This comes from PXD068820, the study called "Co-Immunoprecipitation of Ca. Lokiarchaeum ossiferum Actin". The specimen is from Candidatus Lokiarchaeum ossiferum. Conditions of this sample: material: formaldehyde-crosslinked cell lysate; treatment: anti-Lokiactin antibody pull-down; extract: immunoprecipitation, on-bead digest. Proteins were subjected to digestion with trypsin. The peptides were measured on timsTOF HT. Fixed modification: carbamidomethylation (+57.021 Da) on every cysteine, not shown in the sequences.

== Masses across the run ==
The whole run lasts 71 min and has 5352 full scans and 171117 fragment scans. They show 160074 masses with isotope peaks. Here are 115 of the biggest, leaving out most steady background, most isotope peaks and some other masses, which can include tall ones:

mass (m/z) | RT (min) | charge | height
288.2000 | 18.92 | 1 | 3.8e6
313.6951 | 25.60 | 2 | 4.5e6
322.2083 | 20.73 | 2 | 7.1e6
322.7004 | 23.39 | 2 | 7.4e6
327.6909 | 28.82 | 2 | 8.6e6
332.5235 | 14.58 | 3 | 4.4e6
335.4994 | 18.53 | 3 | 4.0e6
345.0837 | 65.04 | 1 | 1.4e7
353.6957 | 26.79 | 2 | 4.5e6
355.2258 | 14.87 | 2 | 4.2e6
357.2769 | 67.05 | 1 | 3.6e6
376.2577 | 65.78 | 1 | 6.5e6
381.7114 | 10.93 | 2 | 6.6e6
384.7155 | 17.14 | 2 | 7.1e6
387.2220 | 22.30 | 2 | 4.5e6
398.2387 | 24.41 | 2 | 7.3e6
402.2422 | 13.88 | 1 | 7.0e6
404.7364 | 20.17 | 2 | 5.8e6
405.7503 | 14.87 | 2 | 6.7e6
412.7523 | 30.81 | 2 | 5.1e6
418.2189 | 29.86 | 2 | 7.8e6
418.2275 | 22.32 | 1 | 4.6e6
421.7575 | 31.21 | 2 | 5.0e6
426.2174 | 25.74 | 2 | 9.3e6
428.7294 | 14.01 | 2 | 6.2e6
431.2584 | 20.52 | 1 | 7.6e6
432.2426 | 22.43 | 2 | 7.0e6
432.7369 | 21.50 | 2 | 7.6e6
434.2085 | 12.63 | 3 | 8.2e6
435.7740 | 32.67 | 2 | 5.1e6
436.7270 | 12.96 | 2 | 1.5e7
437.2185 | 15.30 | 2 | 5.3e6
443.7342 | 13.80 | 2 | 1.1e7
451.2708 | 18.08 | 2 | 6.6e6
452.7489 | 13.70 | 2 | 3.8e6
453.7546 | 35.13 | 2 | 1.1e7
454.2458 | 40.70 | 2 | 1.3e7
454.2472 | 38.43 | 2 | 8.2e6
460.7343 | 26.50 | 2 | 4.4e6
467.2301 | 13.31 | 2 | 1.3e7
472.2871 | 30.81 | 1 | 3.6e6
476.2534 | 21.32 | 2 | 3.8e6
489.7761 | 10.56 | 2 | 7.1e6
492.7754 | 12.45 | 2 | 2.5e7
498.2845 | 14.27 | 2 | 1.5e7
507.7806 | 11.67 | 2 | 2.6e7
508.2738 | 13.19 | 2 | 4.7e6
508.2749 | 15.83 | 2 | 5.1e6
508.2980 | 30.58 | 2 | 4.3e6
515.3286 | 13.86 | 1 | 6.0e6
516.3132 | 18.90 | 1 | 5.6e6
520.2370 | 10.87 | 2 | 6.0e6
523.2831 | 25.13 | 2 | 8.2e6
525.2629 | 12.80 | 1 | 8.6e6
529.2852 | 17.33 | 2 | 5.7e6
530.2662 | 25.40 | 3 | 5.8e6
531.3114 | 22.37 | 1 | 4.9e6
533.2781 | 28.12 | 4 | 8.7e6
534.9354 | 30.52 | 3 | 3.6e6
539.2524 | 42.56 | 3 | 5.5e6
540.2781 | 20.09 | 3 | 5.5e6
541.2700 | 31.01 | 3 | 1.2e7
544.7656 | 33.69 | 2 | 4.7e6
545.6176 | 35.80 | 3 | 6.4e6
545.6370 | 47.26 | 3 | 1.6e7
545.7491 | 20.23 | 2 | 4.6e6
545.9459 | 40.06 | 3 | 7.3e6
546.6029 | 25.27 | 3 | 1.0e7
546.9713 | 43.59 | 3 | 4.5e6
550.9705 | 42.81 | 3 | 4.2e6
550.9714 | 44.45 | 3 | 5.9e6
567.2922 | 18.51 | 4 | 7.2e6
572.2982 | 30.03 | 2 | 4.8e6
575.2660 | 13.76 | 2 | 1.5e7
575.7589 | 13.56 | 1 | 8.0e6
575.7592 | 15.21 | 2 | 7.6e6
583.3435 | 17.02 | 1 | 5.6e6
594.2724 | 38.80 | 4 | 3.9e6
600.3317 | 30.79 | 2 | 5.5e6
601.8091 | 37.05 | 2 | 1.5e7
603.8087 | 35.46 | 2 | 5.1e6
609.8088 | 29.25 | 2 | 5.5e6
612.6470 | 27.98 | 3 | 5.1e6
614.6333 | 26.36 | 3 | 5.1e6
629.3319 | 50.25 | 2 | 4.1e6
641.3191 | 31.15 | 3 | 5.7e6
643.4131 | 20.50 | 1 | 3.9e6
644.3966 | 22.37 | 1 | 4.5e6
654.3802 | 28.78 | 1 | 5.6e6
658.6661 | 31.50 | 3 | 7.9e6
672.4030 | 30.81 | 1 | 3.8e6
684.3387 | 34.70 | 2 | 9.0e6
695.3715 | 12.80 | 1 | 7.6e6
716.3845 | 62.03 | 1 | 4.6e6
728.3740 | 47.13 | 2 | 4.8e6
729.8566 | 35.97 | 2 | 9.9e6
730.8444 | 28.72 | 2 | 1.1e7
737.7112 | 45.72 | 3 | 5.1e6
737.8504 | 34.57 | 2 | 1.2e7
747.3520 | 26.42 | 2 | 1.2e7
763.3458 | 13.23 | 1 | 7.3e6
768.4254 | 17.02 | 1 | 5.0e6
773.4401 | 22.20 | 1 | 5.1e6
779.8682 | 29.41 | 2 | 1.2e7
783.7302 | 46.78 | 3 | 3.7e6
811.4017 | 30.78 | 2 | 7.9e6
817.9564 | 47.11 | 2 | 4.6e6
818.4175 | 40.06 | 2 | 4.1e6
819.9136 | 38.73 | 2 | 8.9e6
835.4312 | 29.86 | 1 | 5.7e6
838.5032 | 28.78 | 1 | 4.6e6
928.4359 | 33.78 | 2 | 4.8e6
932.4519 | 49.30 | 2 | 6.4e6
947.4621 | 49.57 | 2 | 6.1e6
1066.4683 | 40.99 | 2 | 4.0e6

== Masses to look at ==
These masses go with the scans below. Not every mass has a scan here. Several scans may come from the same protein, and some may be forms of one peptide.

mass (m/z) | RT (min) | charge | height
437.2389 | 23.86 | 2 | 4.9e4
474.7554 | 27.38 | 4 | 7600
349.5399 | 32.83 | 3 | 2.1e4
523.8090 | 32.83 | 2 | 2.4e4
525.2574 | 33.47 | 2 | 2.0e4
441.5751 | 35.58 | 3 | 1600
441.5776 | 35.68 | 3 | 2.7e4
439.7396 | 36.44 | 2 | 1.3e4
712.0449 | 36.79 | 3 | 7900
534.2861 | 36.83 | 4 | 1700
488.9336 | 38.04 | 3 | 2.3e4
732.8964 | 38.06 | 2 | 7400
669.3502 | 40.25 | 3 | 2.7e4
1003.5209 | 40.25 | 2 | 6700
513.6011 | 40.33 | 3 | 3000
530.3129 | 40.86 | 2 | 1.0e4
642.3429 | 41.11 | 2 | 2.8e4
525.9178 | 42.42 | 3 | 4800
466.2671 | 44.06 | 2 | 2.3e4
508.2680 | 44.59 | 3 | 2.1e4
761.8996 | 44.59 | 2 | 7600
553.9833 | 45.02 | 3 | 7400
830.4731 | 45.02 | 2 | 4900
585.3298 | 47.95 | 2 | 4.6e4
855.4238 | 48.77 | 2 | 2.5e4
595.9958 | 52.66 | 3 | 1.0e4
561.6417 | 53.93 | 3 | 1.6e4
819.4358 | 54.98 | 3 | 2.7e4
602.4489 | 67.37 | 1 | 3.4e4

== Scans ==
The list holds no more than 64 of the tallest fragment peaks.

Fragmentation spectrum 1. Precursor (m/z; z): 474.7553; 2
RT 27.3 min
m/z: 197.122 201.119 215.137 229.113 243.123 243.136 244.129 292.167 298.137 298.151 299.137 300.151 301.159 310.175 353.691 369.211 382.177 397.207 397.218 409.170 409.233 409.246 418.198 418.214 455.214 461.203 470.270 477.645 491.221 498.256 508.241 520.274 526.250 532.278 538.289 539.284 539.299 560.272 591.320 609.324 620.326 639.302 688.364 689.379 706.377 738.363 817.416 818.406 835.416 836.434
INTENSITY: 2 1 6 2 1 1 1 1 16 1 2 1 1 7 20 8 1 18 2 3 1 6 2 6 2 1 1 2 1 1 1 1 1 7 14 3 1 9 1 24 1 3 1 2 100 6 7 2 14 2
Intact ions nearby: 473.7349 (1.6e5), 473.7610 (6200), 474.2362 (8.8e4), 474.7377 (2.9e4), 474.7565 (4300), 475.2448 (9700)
Matched peaks:
- a2+, 215.137
- b2+, 243.136
- y2-H2O+, 292.167
- int. EPA, 298.137
- y2+, 310.175
- y6++, 353.691
- int. PAEV, 397.207
- y3+, 409.246
- y7++, 418.214
- y4-H2O+, 520.274
- y4+, 538.289
- int. PAEVY, 560.272
- y5-H2O+, 591.320
- y5+, 609.324
- y6-H2O+, 688.364
- y6+, 706.377
- y7-H2O+, 817.416
- y7-NH3+, 818.406
- y7+, 835.416
Peptide: LEPAEVYK (0.99)
Protein: Elongation factor 2 (NEF87_001175, A0ABY6HN09)

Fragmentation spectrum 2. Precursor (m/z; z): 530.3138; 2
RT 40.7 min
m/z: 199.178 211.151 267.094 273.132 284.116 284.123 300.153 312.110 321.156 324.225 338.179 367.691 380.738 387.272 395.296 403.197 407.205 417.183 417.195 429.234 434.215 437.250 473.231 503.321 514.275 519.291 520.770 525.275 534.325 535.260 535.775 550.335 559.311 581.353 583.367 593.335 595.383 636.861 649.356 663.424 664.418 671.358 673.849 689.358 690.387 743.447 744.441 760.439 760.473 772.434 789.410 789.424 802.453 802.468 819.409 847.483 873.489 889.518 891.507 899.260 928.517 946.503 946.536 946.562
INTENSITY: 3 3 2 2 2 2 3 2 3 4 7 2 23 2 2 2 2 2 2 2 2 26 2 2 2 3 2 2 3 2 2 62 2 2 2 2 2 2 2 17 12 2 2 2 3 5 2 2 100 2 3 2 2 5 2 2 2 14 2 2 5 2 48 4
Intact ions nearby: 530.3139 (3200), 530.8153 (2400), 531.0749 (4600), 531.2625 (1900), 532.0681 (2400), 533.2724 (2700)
Matched peaks:
- int. GEP, 284.123
- b3+, 300.153
- y2-NH3+, 321.156
- int. PII, 324.225
- y2+, 338.179
- y6++, 380.738
- y3+, 437.250
- y4+, 550.335
- y5+, 663.424
- y6-NH3+, 743.447
- y6+, 760.473
- y7+, 889.518
- y8-H2O+, 928.517
- y8+, 946.536
Peptide: IGEPIIVYR (0.99)
Protein: Elongation factor 2 (NEF87_001175, A0ABY6HN09)

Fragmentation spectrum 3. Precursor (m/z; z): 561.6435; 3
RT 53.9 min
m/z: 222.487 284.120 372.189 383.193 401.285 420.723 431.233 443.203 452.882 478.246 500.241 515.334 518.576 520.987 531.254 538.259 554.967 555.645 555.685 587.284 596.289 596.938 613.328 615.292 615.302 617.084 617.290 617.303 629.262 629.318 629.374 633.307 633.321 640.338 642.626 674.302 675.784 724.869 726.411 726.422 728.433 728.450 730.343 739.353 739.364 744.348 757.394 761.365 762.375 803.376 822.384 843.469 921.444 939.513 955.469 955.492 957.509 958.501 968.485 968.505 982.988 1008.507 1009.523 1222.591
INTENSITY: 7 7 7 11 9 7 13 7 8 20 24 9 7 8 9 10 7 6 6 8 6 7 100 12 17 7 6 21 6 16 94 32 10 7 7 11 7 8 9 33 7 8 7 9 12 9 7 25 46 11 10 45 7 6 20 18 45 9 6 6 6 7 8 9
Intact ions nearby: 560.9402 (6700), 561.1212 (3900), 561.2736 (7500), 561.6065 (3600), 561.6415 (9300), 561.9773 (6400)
Matched peaks:
- y3+, 401.285
- b8++, 478.246
- b4+, 500.241
- y4+, 515.334
- p-H2O+++, 555.645
- b5+, 613.328
- y5+, 629.374
- b11-NH3++, 633.307
- b6+, 726.411
- y6+, 728.433
- y7+, 843.469
- y8-H2O+, 939.513
- b8+, 955.492
- y8+, 957.509
Peptide: RVDEIINDVNNLIR (0.99)
Protein: Elongation factor 2 (NEF87_001175, A0ABY6HN09)

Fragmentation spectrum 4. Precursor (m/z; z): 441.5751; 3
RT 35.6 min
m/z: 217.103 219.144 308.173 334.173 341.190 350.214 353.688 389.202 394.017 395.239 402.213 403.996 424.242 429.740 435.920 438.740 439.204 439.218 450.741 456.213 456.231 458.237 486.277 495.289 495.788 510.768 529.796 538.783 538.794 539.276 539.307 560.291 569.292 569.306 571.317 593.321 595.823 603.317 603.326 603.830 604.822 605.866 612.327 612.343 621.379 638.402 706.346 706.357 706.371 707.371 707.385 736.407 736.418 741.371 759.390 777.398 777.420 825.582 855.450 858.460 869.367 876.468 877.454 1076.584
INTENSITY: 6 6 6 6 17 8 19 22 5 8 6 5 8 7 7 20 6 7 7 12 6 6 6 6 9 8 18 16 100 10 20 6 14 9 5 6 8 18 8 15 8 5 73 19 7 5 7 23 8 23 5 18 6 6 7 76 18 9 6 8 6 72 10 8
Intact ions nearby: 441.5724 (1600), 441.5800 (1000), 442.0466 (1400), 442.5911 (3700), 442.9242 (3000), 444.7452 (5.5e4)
Matched peaks:
- b3+, 334.173
- y3+, 341.190
- y6++, 353.688
- y7++, 389.202
- y8-H2O++, 429.740
- y8++, 438.740
- y4+, 456.213
- y9-H2O++, 486.277
- y9++, 495.289
- y10-H2O++, 529.796
- y10++, 538.794
- b10++, 560.291
- y5+, 569.306
- y11-H2O++, 603.326
- y11++, 612.327
- y6+, 706.357
- b7-H2O+, 736.418
- y7-H2O+, 759.390
- y7+, 777.398
- y8-H2O+, 858.460
- y8+, 876.468
- y10+, 1076.584
Peptide: VFSIVAHIDHGK (0.99)
Protein: Elongation factor 2 (NEF87_001175, A0ABY6HN09)

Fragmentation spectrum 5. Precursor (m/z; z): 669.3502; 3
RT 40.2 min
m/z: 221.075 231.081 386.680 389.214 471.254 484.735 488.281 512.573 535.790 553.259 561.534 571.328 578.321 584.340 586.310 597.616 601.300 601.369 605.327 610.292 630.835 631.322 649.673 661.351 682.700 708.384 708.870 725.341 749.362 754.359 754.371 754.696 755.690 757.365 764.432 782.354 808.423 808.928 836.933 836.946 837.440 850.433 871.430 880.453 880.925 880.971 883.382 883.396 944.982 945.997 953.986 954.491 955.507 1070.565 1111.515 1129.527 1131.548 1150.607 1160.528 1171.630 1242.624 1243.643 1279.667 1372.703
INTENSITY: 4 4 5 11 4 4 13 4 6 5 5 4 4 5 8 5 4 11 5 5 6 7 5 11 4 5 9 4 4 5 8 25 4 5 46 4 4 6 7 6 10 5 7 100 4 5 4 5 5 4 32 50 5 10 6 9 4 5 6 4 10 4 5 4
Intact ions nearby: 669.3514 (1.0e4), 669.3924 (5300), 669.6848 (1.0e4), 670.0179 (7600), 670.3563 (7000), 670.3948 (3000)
Matched peaks:
- y3+, 389.214
- y4-NH3+, 471.254
- y4+, 488.281
- y5-NH3+, 584.340
- y5+, 601.369
- y11-H2O++, 630.835
- y11-NH3++, 631.322
- y6+, 764.432
- y14++, 808.423
- y14++ M+1, 808.928
- y15++, 836.933
- y15++ M+1, 837.440
- y16++, 880.453
- y17-H2O++, 944.982
- y17++, 953.986
- y17++ M+1, 954.491
- b11-H2O+, 1111.515
- b11+, 1129.527
- y10+, 1150.607
- b12+, 1242.624
Peptide: VFSGSLHQGDTIYLVNQK (0.99)
Protein: Elongation factor 2 (NEF87_001175, A0ABY6HN09)

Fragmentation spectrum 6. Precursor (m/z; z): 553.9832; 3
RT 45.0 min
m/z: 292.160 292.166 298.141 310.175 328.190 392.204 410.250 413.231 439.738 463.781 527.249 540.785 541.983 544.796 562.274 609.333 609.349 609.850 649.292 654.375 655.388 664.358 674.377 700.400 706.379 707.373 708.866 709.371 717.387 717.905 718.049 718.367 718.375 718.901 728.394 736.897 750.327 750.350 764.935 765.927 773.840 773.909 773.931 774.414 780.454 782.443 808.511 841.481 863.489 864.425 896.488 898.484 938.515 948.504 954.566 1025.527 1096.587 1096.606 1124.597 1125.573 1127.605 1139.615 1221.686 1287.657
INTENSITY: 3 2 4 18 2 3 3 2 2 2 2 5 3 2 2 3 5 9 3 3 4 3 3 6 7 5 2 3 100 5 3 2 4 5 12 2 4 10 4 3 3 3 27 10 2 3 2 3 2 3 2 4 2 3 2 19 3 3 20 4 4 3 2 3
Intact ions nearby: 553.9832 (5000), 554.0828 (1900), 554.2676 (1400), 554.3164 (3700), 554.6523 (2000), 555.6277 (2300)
Compared with scan 1, the neutral mass is about 711.43 Da heavier. Recurring here: scan 1's y2+, y5+ and y6+. Shifted by that mass, divided by the ion's charge: scan 1's b2+ to 954.566 (b8+ here), y7++ to 773.931 (y13++ here).
Matched peaks:
- y2-H2O+, 292.166
- int. EPA, 298.141
- y2+, 310.175
- y5+, 609.333
- y10++, 609.349
- y6+, 706.379
- y12-NH3++, 708.866
- y12-NH3++ M+1, 709.371
- y12++, 717.387
- y13++, 773.931
- y8+, 948.504
- b8+, 954.566
Peptide: LISELRLEPAEVYK (0.99)
Protein: Elongation factor 2 (NEF87_001175, A0ABY6HN09)

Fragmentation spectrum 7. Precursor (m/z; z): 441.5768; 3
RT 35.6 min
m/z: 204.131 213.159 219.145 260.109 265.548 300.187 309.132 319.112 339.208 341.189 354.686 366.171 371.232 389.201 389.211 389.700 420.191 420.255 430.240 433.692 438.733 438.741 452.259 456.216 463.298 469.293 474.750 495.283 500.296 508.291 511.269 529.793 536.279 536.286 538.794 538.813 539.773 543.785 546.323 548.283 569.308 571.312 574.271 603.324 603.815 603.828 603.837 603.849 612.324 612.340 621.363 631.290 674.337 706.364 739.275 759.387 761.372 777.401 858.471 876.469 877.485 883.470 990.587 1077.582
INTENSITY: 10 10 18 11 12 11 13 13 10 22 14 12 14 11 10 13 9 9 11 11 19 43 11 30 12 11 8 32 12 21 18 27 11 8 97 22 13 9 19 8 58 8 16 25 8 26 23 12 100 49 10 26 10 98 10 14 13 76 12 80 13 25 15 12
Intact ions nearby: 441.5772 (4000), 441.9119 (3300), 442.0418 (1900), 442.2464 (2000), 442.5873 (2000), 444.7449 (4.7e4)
Same precursor as scan 4 and at about the same time. The peaks in common include that scan's y6+, y7+, y7++, y8+, y8++, y9++, y10++ and y11++.
Matched peaks:
- y2+, 204.131
- int. IV, 213.159
- a2+, 219.145
- y3+, 341.189
- y7++, 389.201
- y8++, 438.741
- y4+, 456.216
- y9++, 495.283
- y10-H2O++, 529.793
- y10++, 538.794
- b5+, 546.323
- y5+, 569.308
- y11-H2O++, 603.324
- y11-NH3++, 603.815
- y11-H2O++ M+1, 603.828
- y11++, 612.324
- y6+, 706.364
- y7-H2O+, 759.387
- y7+, 777.401
- y8-H2O+, 858.471
- y8+, 876.469
Peptide: VFSIVAHIDHGK (0.99)
Protein: Elongation factor 2 (NEF87_001175, A0ABY6HN09)

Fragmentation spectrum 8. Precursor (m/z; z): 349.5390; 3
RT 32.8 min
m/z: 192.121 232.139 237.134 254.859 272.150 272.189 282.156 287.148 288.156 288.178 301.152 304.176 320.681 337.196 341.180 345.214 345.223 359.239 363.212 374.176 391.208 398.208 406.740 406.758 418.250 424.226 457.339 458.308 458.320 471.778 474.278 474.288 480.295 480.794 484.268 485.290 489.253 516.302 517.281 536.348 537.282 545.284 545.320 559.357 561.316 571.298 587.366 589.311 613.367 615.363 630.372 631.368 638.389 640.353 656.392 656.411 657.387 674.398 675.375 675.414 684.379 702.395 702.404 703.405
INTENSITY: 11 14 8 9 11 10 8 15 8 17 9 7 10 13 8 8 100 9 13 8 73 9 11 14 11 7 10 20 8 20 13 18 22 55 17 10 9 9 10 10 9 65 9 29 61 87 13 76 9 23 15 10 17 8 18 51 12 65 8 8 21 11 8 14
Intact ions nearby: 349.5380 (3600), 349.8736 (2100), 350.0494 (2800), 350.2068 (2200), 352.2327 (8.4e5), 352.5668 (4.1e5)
Matched peaks:
- y2+, 232.139
- int. FR, 304.176
- y3+, 345.223
- a3+, 363.212
- b3-NH3+, 374.176
- b3+, 391.208
- y7++, 406.758
- y4+, 458.308
- y8-NH3++, 471.778
- y8++, 480.295
- y5+, 559.357
- a5+, 561.316
- b5-H2O+, 571.298
- b5+, 589.311
- y6-H2O+, 638.389
- y6+, 656.411
- a6+, 674.398
- b6-H2O+, 684.379
- b6+, 702.395
Peptide: SFRPTLIGR (0.99)
Protein: Elongation factor 2 (NEF87_001175, A0ABY6HN09)

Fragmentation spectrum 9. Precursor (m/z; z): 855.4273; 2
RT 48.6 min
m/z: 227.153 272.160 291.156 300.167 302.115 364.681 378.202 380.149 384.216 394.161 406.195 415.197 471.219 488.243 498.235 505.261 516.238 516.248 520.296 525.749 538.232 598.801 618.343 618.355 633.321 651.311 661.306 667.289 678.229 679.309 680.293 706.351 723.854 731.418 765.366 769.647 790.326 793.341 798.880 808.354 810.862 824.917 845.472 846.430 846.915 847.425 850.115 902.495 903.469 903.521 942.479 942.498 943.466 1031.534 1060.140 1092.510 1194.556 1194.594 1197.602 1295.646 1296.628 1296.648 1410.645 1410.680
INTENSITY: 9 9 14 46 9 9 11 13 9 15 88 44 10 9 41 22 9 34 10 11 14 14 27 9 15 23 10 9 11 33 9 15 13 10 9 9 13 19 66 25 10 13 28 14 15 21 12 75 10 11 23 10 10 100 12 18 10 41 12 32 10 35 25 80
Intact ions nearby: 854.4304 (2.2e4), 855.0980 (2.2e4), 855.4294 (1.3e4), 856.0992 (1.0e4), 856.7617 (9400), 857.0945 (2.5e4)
Matched peaks:
- b2+, 300.167
- int. WD, 302.115
- int. TYE, 394.161
- y4+, 406.195
- b3+, 415.197
- y5-NH3+, 488.243
- b4-H2O+, 498.235
- y5+, 505.261
- b4+, 516.248
- y6+, 618.343
- a5+, 651.311
- b5-H2O+, 661.306
- b5+, 679.309
- y7+, 731.418
- b6-H2O+, 790.326
- y14++, 798.880
- b6+, 808.354
- y8+, 845.472
- p-H2O++, 846.430
- p-NH3++, 846.915
- y9+, 902.495
- y10+, 1031.534
- b9+, 1092.510
- y11+, 1194.594
- y12+, 1295.646
- y12+ M+1, 1296.648
- y13+, 1410.680
Peptide: IWDTYEGNLLVDGSK (0.99)
Protein: Elongation factor 2 (NEF87_001175, A0ABY6HN09)

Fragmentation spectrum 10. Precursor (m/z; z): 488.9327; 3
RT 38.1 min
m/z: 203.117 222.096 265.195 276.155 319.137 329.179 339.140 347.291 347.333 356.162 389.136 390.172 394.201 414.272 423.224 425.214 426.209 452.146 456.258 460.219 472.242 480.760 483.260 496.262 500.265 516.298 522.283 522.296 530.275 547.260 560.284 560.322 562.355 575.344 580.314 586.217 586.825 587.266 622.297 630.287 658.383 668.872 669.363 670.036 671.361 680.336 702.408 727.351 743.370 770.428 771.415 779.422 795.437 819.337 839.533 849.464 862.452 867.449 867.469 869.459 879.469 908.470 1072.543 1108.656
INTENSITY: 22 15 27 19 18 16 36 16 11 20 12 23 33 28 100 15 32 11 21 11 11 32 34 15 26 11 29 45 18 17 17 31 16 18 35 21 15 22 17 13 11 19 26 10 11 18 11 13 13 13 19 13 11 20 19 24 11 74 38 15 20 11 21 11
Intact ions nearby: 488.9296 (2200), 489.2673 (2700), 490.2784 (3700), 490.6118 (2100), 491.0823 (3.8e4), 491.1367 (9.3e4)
Matched peaks:
- y2+, 276.155
- b3-H2O+, 339.140
- y3+, 423.224
- p-NH3+++, 483.260
- y4+, 522.296
- b5-H2O+, 580.314
- y11++, 668.872
- y5+, 669.363
- y6+, 770.428
- b7-NH3+, 779.422
- y7-H2O+, 849.464
- y7+, 867.469
- y9+, 1108.656
Peptide: QNNIKPTFVFEK (0.99)
Protein: Elongation factor 2 (NEF87_001175, A0ABY6HN09)

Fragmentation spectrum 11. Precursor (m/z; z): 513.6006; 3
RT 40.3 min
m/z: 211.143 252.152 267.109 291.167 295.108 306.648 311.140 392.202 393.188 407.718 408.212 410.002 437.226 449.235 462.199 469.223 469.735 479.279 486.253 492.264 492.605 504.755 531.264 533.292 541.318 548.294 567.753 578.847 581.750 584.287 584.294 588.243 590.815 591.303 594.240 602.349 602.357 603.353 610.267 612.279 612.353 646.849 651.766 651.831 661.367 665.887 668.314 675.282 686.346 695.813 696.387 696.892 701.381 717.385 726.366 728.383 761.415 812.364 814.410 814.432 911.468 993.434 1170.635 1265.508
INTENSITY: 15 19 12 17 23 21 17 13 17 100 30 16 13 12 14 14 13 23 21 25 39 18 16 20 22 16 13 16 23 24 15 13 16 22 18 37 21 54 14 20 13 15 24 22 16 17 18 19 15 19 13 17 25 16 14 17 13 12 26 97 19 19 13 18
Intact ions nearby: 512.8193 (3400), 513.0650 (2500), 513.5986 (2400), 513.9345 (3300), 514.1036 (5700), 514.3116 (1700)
Matched peaks:
- y3+, 291.167
- b5++, 306.648
- y8++, 407.718
- b8++, 469.223
- a5+, 584.287
- y6+, 602.349
- b5+, 612.279
- y12++, 646.849
- b6-CH4SO+, 661.367
- y13++, 696.387
- y13++ M+1, 696.892
- y7+, 717.385
- y8+, 814.432
Peptide: M(ox)VIDHLPDPITGSK (0.99)
Protein: Elongation factor 2 (NEF87_001175, A0ABY6HN09)

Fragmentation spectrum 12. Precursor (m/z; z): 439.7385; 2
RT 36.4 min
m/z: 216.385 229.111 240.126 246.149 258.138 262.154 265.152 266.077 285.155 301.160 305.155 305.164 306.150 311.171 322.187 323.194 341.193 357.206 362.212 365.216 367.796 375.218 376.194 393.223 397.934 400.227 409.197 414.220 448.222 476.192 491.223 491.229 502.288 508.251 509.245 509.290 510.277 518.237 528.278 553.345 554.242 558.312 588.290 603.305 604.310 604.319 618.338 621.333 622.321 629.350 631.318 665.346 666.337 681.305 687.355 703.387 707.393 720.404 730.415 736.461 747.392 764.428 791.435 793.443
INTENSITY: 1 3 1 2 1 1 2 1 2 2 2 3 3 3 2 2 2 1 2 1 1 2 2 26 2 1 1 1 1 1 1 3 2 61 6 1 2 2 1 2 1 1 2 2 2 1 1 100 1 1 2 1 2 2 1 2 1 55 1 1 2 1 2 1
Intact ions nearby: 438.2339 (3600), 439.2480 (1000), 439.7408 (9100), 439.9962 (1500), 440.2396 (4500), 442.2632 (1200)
Matched peaks:
- y2-NH3+, 305.164
- y5++, 311.171
- y2+, 322.187
- y3-NH3+, 376.194
- y3+, 393.223
- y4-NH3+, 491.223
- y4+, 508.251
- y5-NH3+, 604.310
- y5+, 621.333
- y6+, 720.404
- y7+, 791.435
Peptide: SAVIDAFR (0.99)
Protein: Elongation factor 2 (NEF87_001175, A0ABY6HN09)

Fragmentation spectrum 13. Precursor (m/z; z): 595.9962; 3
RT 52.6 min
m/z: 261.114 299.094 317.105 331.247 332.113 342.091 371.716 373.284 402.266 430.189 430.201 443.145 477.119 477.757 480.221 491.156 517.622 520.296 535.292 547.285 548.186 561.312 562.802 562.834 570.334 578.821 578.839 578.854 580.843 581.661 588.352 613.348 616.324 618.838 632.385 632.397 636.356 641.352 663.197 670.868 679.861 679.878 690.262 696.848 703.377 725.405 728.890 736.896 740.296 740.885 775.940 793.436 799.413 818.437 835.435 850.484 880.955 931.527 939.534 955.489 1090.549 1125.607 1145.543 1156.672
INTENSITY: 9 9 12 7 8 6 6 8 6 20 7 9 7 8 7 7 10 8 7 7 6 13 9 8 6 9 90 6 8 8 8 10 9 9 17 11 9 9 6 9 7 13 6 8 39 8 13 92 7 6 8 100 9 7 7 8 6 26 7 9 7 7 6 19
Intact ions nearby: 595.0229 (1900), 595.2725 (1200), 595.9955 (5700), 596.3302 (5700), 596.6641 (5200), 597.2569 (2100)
Matched peaks:
- y11-NH3++, 570.334
- y11++, 578.839
- y6+, 632.385
- y12++, 636.356
- y13-H2O++, 670.868
- y13++, 679.878
- y14++, 736.896
- y15++, 793.436
- y9+, 931.527
- y11+, 1156.672
Peptide: SILNSDPKGELLGMIAK (0.90)
Protein: Elongation factor 2 (NEF87_001175, A0ABY6HN09)

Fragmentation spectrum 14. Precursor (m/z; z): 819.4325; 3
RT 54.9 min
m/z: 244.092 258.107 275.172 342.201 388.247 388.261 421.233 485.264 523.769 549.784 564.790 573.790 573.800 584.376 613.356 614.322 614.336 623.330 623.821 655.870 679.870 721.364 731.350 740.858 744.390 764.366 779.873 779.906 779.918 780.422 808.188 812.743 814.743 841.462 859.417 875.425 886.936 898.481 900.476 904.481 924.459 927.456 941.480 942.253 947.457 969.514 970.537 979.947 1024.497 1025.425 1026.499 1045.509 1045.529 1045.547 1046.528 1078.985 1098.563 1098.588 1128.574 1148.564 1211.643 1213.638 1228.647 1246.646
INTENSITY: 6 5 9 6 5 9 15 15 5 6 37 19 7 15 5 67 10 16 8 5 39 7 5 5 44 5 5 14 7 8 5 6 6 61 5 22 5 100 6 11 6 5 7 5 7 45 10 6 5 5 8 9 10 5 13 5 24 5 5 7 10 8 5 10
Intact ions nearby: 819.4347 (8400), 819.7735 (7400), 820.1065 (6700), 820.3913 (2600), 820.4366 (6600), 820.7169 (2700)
Matched peaks:
- y5+, 584.376
- b11-H2O++, 614.322
- b11++, 623.330
- b12++, 679.870
- y10+, 1098.563
- y20++, 1098.588
- y11+, 1211.643
- p++, 1228.647
Peptide: M(ox)LKLSSETIEPLMDNGPIIPEL (0.35); MLKLSSETIEP(ox)LMDNGPIIPEL (0.05)
Protein: D-inositol-3-phosphate glycosyltransferase (NEF87_002654, A0ABY6HUY6), if the peptide is right

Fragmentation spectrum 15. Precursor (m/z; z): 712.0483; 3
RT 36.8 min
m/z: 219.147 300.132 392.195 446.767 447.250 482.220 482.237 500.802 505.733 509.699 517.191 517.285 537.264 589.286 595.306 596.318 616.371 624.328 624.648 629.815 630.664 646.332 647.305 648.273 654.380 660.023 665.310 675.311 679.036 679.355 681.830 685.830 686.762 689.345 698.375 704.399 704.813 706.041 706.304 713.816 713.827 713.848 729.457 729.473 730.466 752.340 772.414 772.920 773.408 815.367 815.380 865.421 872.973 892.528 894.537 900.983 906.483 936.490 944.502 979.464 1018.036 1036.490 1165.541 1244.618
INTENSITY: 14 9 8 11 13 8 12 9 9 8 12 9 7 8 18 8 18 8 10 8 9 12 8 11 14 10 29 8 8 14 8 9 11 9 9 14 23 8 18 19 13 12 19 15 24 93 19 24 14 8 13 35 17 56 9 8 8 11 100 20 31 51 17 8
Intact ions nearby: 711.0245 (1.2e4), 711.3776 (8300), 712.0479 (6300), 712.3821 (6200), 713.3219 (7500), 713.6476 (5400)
Against scan 5, this peptide measures about 128.09 Da heavier. Moved by the same mass, divided by the ion's charge: that scan's y4+ to 616.371 (y5+ here), y5+ to 729.457 (y6+ here), y6+ to 892.528 (y7+ here), y15++ to 900.983 (y16++ here), y16++ to 944.502 (y17++ here).
Matched peaks:
- a2+, 219.147
- y7++, 446.767
- b10-H2O++, 505.733
- y5+, 616.371
- p-H2O+++, 706.041
- y6+, 729.457
- y13++, 772.414
- y13++ M+1, 772.920
- y7+, 892.528
- y16++, 900.983
- y17++, 944.502
- y18++, 1018.036
Peptide: VFSGSLHQGDTIYLVNQKK (0.90)
Protein: Elongation factor 2 (NEF87_001175, A0ABY6HN09)

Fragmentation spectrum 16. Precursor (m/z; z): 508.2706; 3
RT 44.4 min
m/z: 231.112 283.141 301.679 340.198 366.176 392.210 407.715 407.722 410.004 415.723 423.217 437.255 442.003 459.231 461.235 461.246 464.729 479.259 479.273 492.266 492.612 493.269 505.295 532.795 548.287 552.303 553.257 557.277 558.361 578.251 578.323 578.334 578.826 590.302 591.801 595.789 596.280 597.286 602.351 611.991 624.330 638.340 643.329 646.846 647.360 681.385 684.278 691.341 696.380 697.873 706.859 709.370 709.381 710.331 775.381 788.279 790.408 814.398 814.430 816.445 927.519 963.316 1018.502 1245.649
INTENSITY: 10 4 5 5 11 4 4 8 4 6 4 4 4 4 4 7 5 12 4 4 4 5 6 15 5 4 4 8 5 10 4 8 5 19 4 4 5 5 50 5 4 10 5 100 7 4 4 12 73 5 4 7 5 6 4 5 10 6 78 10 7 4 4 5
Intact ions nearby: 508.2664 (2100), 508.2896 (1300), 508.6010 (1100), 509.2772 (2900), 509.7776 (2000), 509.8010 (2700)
Relative to scan 11, the neutral mass is about 15.99 Da lighter. Shared peaks include that scan's y6+, y8+, y8++, y12++ and y13++. Shifted by that mass, divided by the ion's charge: that scan's b5+ to 596.280, b8++ to 461.235.
Matched peaks:
- b2+, 231.112
- y6++, 301.679
- int. IDH, 366.176
- y4+, 392.210
- y8++, 407.722
- b4+, 459.231
- b8++, 461.235
- int. IDHL, 479.259
- y5+, 505.295
- y10++, 532.795
- y11++, 590.302
- b5+, 596.280
- y6+, 602.351
- y12-NH3++, 638.340
- y12++, 646.846
- y13++, 696.380
- b6+, 709.370
- y8+, 814.430
- y9+, 927.519
- b9+, 1018.502
Peptide: MVIDHLPDPITGSK (0.99)
Protein: Elongation factor 2 (NEF87_001175, A0ABY6HN09)

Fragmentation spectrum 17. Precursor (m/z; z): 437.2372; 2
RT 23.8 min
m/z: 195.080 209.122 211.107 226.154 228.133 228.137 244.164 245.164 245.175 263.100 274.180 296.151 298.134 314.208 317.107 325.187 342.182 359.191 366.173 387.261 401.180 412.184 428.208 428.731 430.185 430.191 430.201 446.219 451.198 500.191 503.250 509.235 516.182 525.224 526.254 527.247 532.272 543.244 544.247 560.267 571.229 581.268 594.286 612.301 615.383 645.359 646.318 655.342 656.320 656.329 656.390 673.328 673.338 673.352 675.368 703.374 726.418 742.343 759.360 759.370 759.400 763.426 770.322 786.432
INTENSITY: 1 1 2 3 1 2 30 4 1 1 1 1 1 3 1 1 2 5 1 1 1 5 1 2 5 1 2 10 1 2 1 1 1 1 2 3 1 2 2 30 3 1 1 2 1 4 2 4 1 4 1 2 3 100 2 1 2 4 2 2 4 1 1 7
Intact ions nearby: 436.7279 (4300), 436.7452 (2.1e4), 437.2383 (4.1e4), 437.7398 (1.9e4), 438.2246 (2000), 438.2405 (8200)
Matched peaks:
- y2-H2O+, 226.154
- int. LN, 228.133
- y2+, 244.164
- b3+, 314.208
- int. NSD, 317.107
- y3+, 359.191
- y4-H2O+, 428.208
- p-NH3++, 428.731
- int. LNSD, 430.191
- y4+, 446.219
- y5-NH3+, 543.244
- y5+, 560.267
- b6-H2O+, 612.301
- y6-H2O+, 655.342
- y6-NH3+, 656.329
- y6+, 673.352
- y7+, 786.432
Peptide: SILNSDPK (0.99)
Protein: Elongation factor 2 (NEF87_001175, A0ABY6HN09)

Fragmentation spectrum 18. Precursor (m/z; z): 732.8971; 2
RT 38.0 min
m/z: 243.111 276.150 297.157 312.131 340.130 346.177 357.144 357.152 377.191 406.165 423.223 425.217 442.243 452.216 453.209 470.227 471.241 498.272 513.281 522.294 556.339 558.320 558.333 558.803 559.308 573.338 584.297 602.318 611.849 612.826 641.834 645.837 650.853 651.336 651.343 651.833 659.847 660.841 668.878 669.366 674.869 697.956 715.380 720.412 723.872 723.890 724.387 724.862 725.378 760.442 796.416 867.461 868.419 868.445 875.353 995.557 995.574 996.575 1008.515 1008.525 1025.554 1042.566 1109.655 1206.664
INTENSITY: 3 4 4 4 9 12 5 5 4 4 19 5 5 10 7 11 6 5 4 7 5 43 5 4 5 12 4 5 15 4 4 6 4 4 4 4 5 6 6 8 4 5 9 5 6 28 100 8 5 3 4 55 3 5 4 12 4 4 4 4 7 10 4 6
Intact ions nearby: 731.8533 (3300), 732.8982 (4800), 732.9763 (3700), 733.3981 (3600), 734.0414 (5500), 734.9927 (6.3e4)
The same neutral mass as scan 10, at another charge and at about the same time. Recurring here: scan 10's y3+, y4+, y5+, y7+ and y11++.
Matched peaks:
- b2+, 243.111
- b3-NH3+, 340.130
- int. PTF, 346.177
- b3+, 357.152
- y6-NH3++, 377.191
- y3+, 423.223
- a4+, 442.243
- b4-NH3+, 453.209
- b4+, 470.227
- y8++, 498.272
- b9-NH3++, 513.281
- y4+, 522.294
- y10++, 611.849
- b11-NH3++, 651.336
- y5-H2O+, 651.343
- b11-NH3++ M+1, 651.833
- b11++, 659.847
- y11++, 668.878
- y5+, 669.366
- p-H2O++, 723.890
- p-NH3++, 724.387
- b7+, 796.416
- y7+, 867.461
- y8+, 995.557
- b9-NH3+, 1025.554
- b9+, 1042.566
Peptide: QNNIKPTFVFEK (0.99)
Protein: Elongation factor 2 (NEF87_001175, A0ABY6HN09)

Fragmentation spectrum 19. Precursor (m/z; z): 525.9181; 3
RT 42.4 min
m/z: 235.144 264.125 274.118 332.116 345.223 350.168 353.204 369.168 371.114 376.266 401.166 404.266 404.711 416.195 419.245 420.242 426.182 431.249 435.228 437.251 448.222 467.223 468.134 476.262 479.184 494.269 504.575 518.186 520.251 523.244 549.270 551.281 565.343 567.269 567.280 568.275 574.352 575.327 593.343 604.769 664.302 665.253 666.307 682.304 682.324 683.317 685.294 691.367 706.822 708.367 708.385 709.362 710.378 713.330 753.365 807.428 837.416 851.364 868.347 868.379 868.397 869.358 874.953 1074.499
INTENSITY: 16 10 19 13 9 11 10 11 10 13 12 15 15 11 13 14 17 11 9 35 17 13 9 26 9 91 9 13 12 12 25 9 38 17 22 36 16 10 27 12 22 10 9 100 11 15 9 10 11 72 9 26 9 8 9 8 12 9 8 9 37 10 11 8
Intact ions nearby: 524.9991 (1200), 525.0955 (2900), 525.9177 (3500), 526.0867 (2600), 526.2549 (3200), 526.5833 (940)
Matched peaks:
- b4-H2O+, 419.245
- y7-NH3++, 426.182
- b4+, 437.251
- y4-H2O+, 448.222
- b5-H2O+, 476.262
- b5+, 494.269
- int. DWDT, 518.186
- p-NH3+++, 520.251
- y5-H2O+, 549.270
- a6+, 565.343
- y5+, 567.280
- b6-H2O+, 575.327
- b6+, 593.343
- y11-H2O++, 604.769
- y6-H2O+, 664.302
- y6+, 682.304
- b7+, 708.367
- y7-NH3+, 851.364
- y7+, 868.379
Peptide: HIVSGVDWDTDFGK (0.90)
Protein: Elongation factor 2 (NEF87_001175, A0ABY6HN09)

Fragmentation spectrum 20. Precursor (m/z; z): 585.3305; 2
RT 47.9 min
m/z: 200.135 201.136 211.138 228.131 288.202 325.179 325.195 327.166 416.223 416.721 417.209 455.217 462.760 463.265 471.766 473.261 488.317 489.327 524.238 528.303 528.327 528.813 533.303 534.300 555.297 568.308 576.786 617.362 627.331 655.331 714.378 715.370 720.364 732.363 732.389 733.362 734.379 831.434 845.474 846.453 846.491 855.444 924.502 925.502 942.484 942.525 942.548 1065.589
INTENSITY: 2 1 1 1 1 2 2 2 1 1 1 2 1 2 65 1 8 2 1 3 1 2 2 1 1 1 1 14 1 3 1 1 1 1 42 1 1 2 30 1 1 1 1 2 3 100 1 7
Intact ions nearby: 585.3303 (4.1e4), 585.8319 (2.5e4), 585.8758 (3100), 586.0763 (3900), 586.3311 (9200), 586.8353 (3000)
Matched peaks:
- b2+, 228.131
- y2+, 288.202
- y8-H2O++, 462.760
- y8++, 471.766
- y4+, 488.317
- y9++, 528.303
- y5+, 617.362
- int. PLDESL, 655.331
- y6-H2O+, 714.378
- y6-NH3+, 715.370
- y6+, 732.389
- y7+, 845.474
- y8-H2O+, 924.502
- y8-NH3+, 925.502
- y8+, 942.525
Peptide: NLPLDESLLR (0.99)
Protein: Elongation factor 2 (NEF87_001175, A0ABY6HN09)

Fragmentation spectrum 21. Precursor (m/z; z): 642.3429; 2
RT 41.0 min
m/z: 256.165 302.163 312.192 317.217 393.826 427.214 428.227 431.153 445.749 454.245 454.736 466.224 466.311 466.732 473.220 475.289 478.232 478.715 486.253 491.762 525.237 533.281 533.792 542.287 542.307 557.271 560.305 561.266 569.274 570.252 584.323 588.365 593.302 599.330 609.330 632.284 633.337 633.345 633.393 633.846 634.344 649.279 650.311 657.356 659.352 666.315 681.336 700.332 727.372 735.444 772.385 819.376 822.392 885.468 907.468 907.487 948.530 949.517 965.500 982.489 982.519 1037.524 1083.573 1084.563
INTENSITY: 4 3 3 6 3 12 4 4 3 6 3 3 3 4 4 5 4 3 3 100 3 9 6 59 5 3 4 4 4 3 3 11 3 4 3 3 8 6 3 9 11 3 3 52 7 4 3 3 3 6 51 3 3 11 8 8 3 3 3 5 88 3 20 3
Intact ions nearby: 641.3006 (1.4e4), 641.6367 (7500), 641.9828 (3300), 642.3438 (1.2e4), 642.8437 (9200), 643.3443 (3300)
Matched peaks:
- int. ITP, 312.192
- y3+, 317.217
- y9++, 491.762
- y10-H2O++, 533.281
- y10++, 542.287
- y5+, 560.305
- b6-H2O+, 609.330
- p-H2O++, 633.337
- y6+, 657.356
- y7+, 772.385
- y8+, 885.468
- y9-NH3+, 965.500
- y9+, 982.519
- y10+, 1083.573
Peptide: SITPIDPQDLGK (0.99)
Protein: Elongation factor 2 (NEF87_001175, A0ABY6HN09)

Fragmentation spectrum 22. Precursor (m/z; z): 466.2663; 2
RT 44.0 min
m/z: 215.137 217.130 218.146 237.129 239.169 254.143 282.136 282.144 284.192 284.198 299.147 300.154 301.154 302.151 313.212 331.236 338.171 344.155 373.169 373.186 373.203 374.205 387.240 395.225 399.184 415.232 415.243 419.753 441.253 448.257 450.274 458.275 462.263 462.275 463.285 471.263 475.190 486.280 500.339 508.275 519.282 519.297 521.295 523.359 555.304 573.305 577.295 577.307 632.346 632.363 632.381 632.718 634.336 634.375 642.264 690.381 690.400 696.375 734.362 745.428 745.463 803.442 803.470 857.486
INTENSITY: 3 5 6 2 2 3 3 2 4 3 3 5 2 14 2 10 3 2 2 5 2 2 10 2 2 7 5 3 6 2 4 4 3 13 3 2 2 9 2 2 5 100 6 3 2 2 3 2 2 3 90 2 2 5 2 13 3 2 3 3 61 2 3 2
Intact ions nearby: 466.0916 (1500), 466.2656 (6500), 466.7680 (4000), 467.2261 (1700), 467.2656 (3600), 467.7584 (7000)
Matched peaks:
- y2+, 218.146
- b3-H2O+, 282.144
- int. LLG, 284.198
- b3+, 300.154
- y3+, 331.236
- b4-H2O+, 395.225
- y4+, 462.275
- y5+, 519.297
- y6+, 632.381
- b7-H2O+, 696.375
- y7+, 745.463
- y8-NH3+, 857.486
Peptide: GELLGMIAK (0.99)
Protein: Elongation factor 2 (NEF87_001175, A0ABY6HN09)

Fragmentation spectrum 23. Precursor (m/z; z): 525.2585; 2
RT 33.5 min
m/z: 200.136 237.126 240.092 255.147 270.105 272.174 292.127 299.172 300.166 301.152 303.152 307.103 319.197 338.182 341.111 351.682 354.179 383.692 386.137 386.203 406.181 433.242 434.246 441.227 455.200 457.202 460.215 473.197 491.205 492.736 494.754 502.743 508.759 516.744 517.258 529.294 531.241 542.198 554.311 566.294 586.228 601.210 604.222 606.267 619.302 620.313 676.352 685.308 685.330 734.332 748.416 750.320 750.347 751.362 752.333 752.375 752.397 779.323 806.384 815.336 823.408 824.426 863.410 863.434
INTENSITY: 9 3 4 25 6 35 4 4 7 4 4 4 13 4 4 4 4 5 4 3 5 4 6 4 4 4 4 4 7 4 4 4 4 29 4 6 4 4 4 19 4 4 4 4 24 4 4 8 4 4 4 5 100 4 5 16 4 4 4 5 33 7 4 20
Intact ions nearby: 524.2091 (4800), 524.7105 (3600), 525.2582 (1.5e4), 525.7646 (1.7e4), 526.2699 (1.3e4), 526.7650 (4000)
Matched peaks:
- a2+, 272.174
- b2+, 300.166
- y6-H2O++, 301.152
- y3+, 319.197
- y4+, 433.242
- p-NH3++, 516.744
- y5-NH3+, 531.241
- y6+, 619.302
- y7+, 750.347
- b7-NH3+, 815.336
- y8+, 863.434
Peptide: WLMADNTAK (0.99)
Protein: Elongation factor 2 (NEF87_001175, A0ABY6HN09)

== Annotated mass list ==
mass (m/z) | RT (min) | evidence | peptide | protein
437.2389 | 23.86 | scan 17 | SILNSDPK | Elongation factor 2 (A0ABY6HN09)
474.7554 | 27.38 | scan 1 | LEPAEVYK | Elongation factor 2 (A0ABY6HN09)
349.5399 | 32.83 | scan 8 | SFRPTLIGR | Elongation factor 2 (A0ABY6HN09)
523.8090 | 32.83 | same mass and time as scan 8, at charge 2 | SFRPTLIGR | Elongation factor 2 (A0ABY6HN09)
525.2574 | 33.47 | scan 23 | WLMADNTAK | Elongation factor 2 (A0ABY6HN09)
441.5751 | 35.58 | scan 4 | VFSIVAHIDHGK | Elongation factor 2 (A0ABY6HN09)
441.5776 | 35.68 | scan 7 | VFSIVAHIDHGK | Elongation factor 2 (A0ABY6HN09)
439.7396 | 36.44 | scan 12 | SAVIDAFR | Elongation factor 2 (A0ABY6HN09)
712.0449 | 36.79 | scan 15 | VFSGSLHQGDTIYLVNQKK | Elongation factor 2 (A0ABY6HN09)
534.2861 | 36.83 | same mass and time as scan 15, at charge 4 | VFSGSLHQGDTIYLVNQKK | Elongation factor 2 (A0ABY6HN09)
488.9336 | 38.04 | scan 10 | QNNIKPTFVFEK | Elongation factor 2 (A0ABY6HN09)
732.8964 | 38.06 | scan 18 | QNNIKPTFVFEK | Elongation factor 2 (A0ABY6HN09)
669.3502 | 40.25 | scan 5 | VFSGSLHQGDTIYLVNQK | Elongation factor 2 (A0ABY6HN09)
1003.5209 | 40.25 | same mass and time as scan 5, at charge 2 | VFSGSLHQGDTIYLVNQK | Elongation factor 2 (A0ABY6HN09)
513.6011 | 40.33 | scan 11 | M(ox)VIDHLPDPITGSK | Elongation factor 2 (A0ABY6HN09)
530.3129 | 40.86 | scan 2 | IGEPIIVYR | Elongation factor 2 (A0ABY6HN09)
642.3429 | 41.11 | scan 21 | SITPIDPQDLGK | Elongation factor 2 (A0ABY6HN09)
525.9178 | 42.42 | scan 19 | HIVSGVDWDTDFGK | Elongation factor 2 (A0ABY6HN09)
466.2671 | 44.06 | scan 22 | GELLGMIAK | Elongation factor 2 (A0ABY6HN09)
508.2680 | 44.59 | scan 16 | MVIDHLPDPITGSK | Elongation factor 2 (A0ABY6HN09)
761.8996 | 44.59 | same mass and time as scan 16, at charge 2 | MVIDHLPDPITGSK | Elongation factor 2 (A0ABY6HN09)
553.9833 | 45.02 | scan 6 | LISELRLEPAEVYK | Elongation factor 2 (A0ABY6HN09)
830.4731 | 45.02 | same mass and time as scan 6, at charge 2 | LISELRLEPAEVYK | Elongation factor 2 (A0ABY6HN09)
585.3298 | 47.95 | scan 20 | NLPLDESLLR | Elongation factor 2 (A0ABY6HN09)
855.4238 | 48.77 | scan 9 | IWDTYEGNLLVDGSK | Elongation factor 2 (A0ABY6HN09)
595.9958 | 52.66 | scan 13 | SILNSDPKGELLGMIAK | Elongation factor 2 (A0ABY6HN09)
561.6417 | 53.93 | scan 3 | RVDEIINDVNNLIR | Elongation factor 2 (A0ABY6HN09)
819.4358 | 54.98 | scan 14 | M(ox)LKLSSETIEPLMDNGPIIPEL (only a guess) | D-inositol-3-phosphate glycosyltransferase (A0ABY6HUY6), if the peptide is right
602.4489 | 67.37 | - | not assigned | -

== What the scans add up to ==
- Scans 1, 2, 3, 4, 5, 6, 7, 8, 9, 10, 11, 12, 13, 15, 16, 17, 18, 19, 20, 21, 22 and 23: 19 peptides of Elongation factor 2 (NEF87_001175, A0ABY6HN09). These scans cover residues 24-35, 160-187, 223-234, 246-269, 274-304, 311-338, 410-421, 429-437, 472-480, 548-562 and 572-579 of its 750 residues.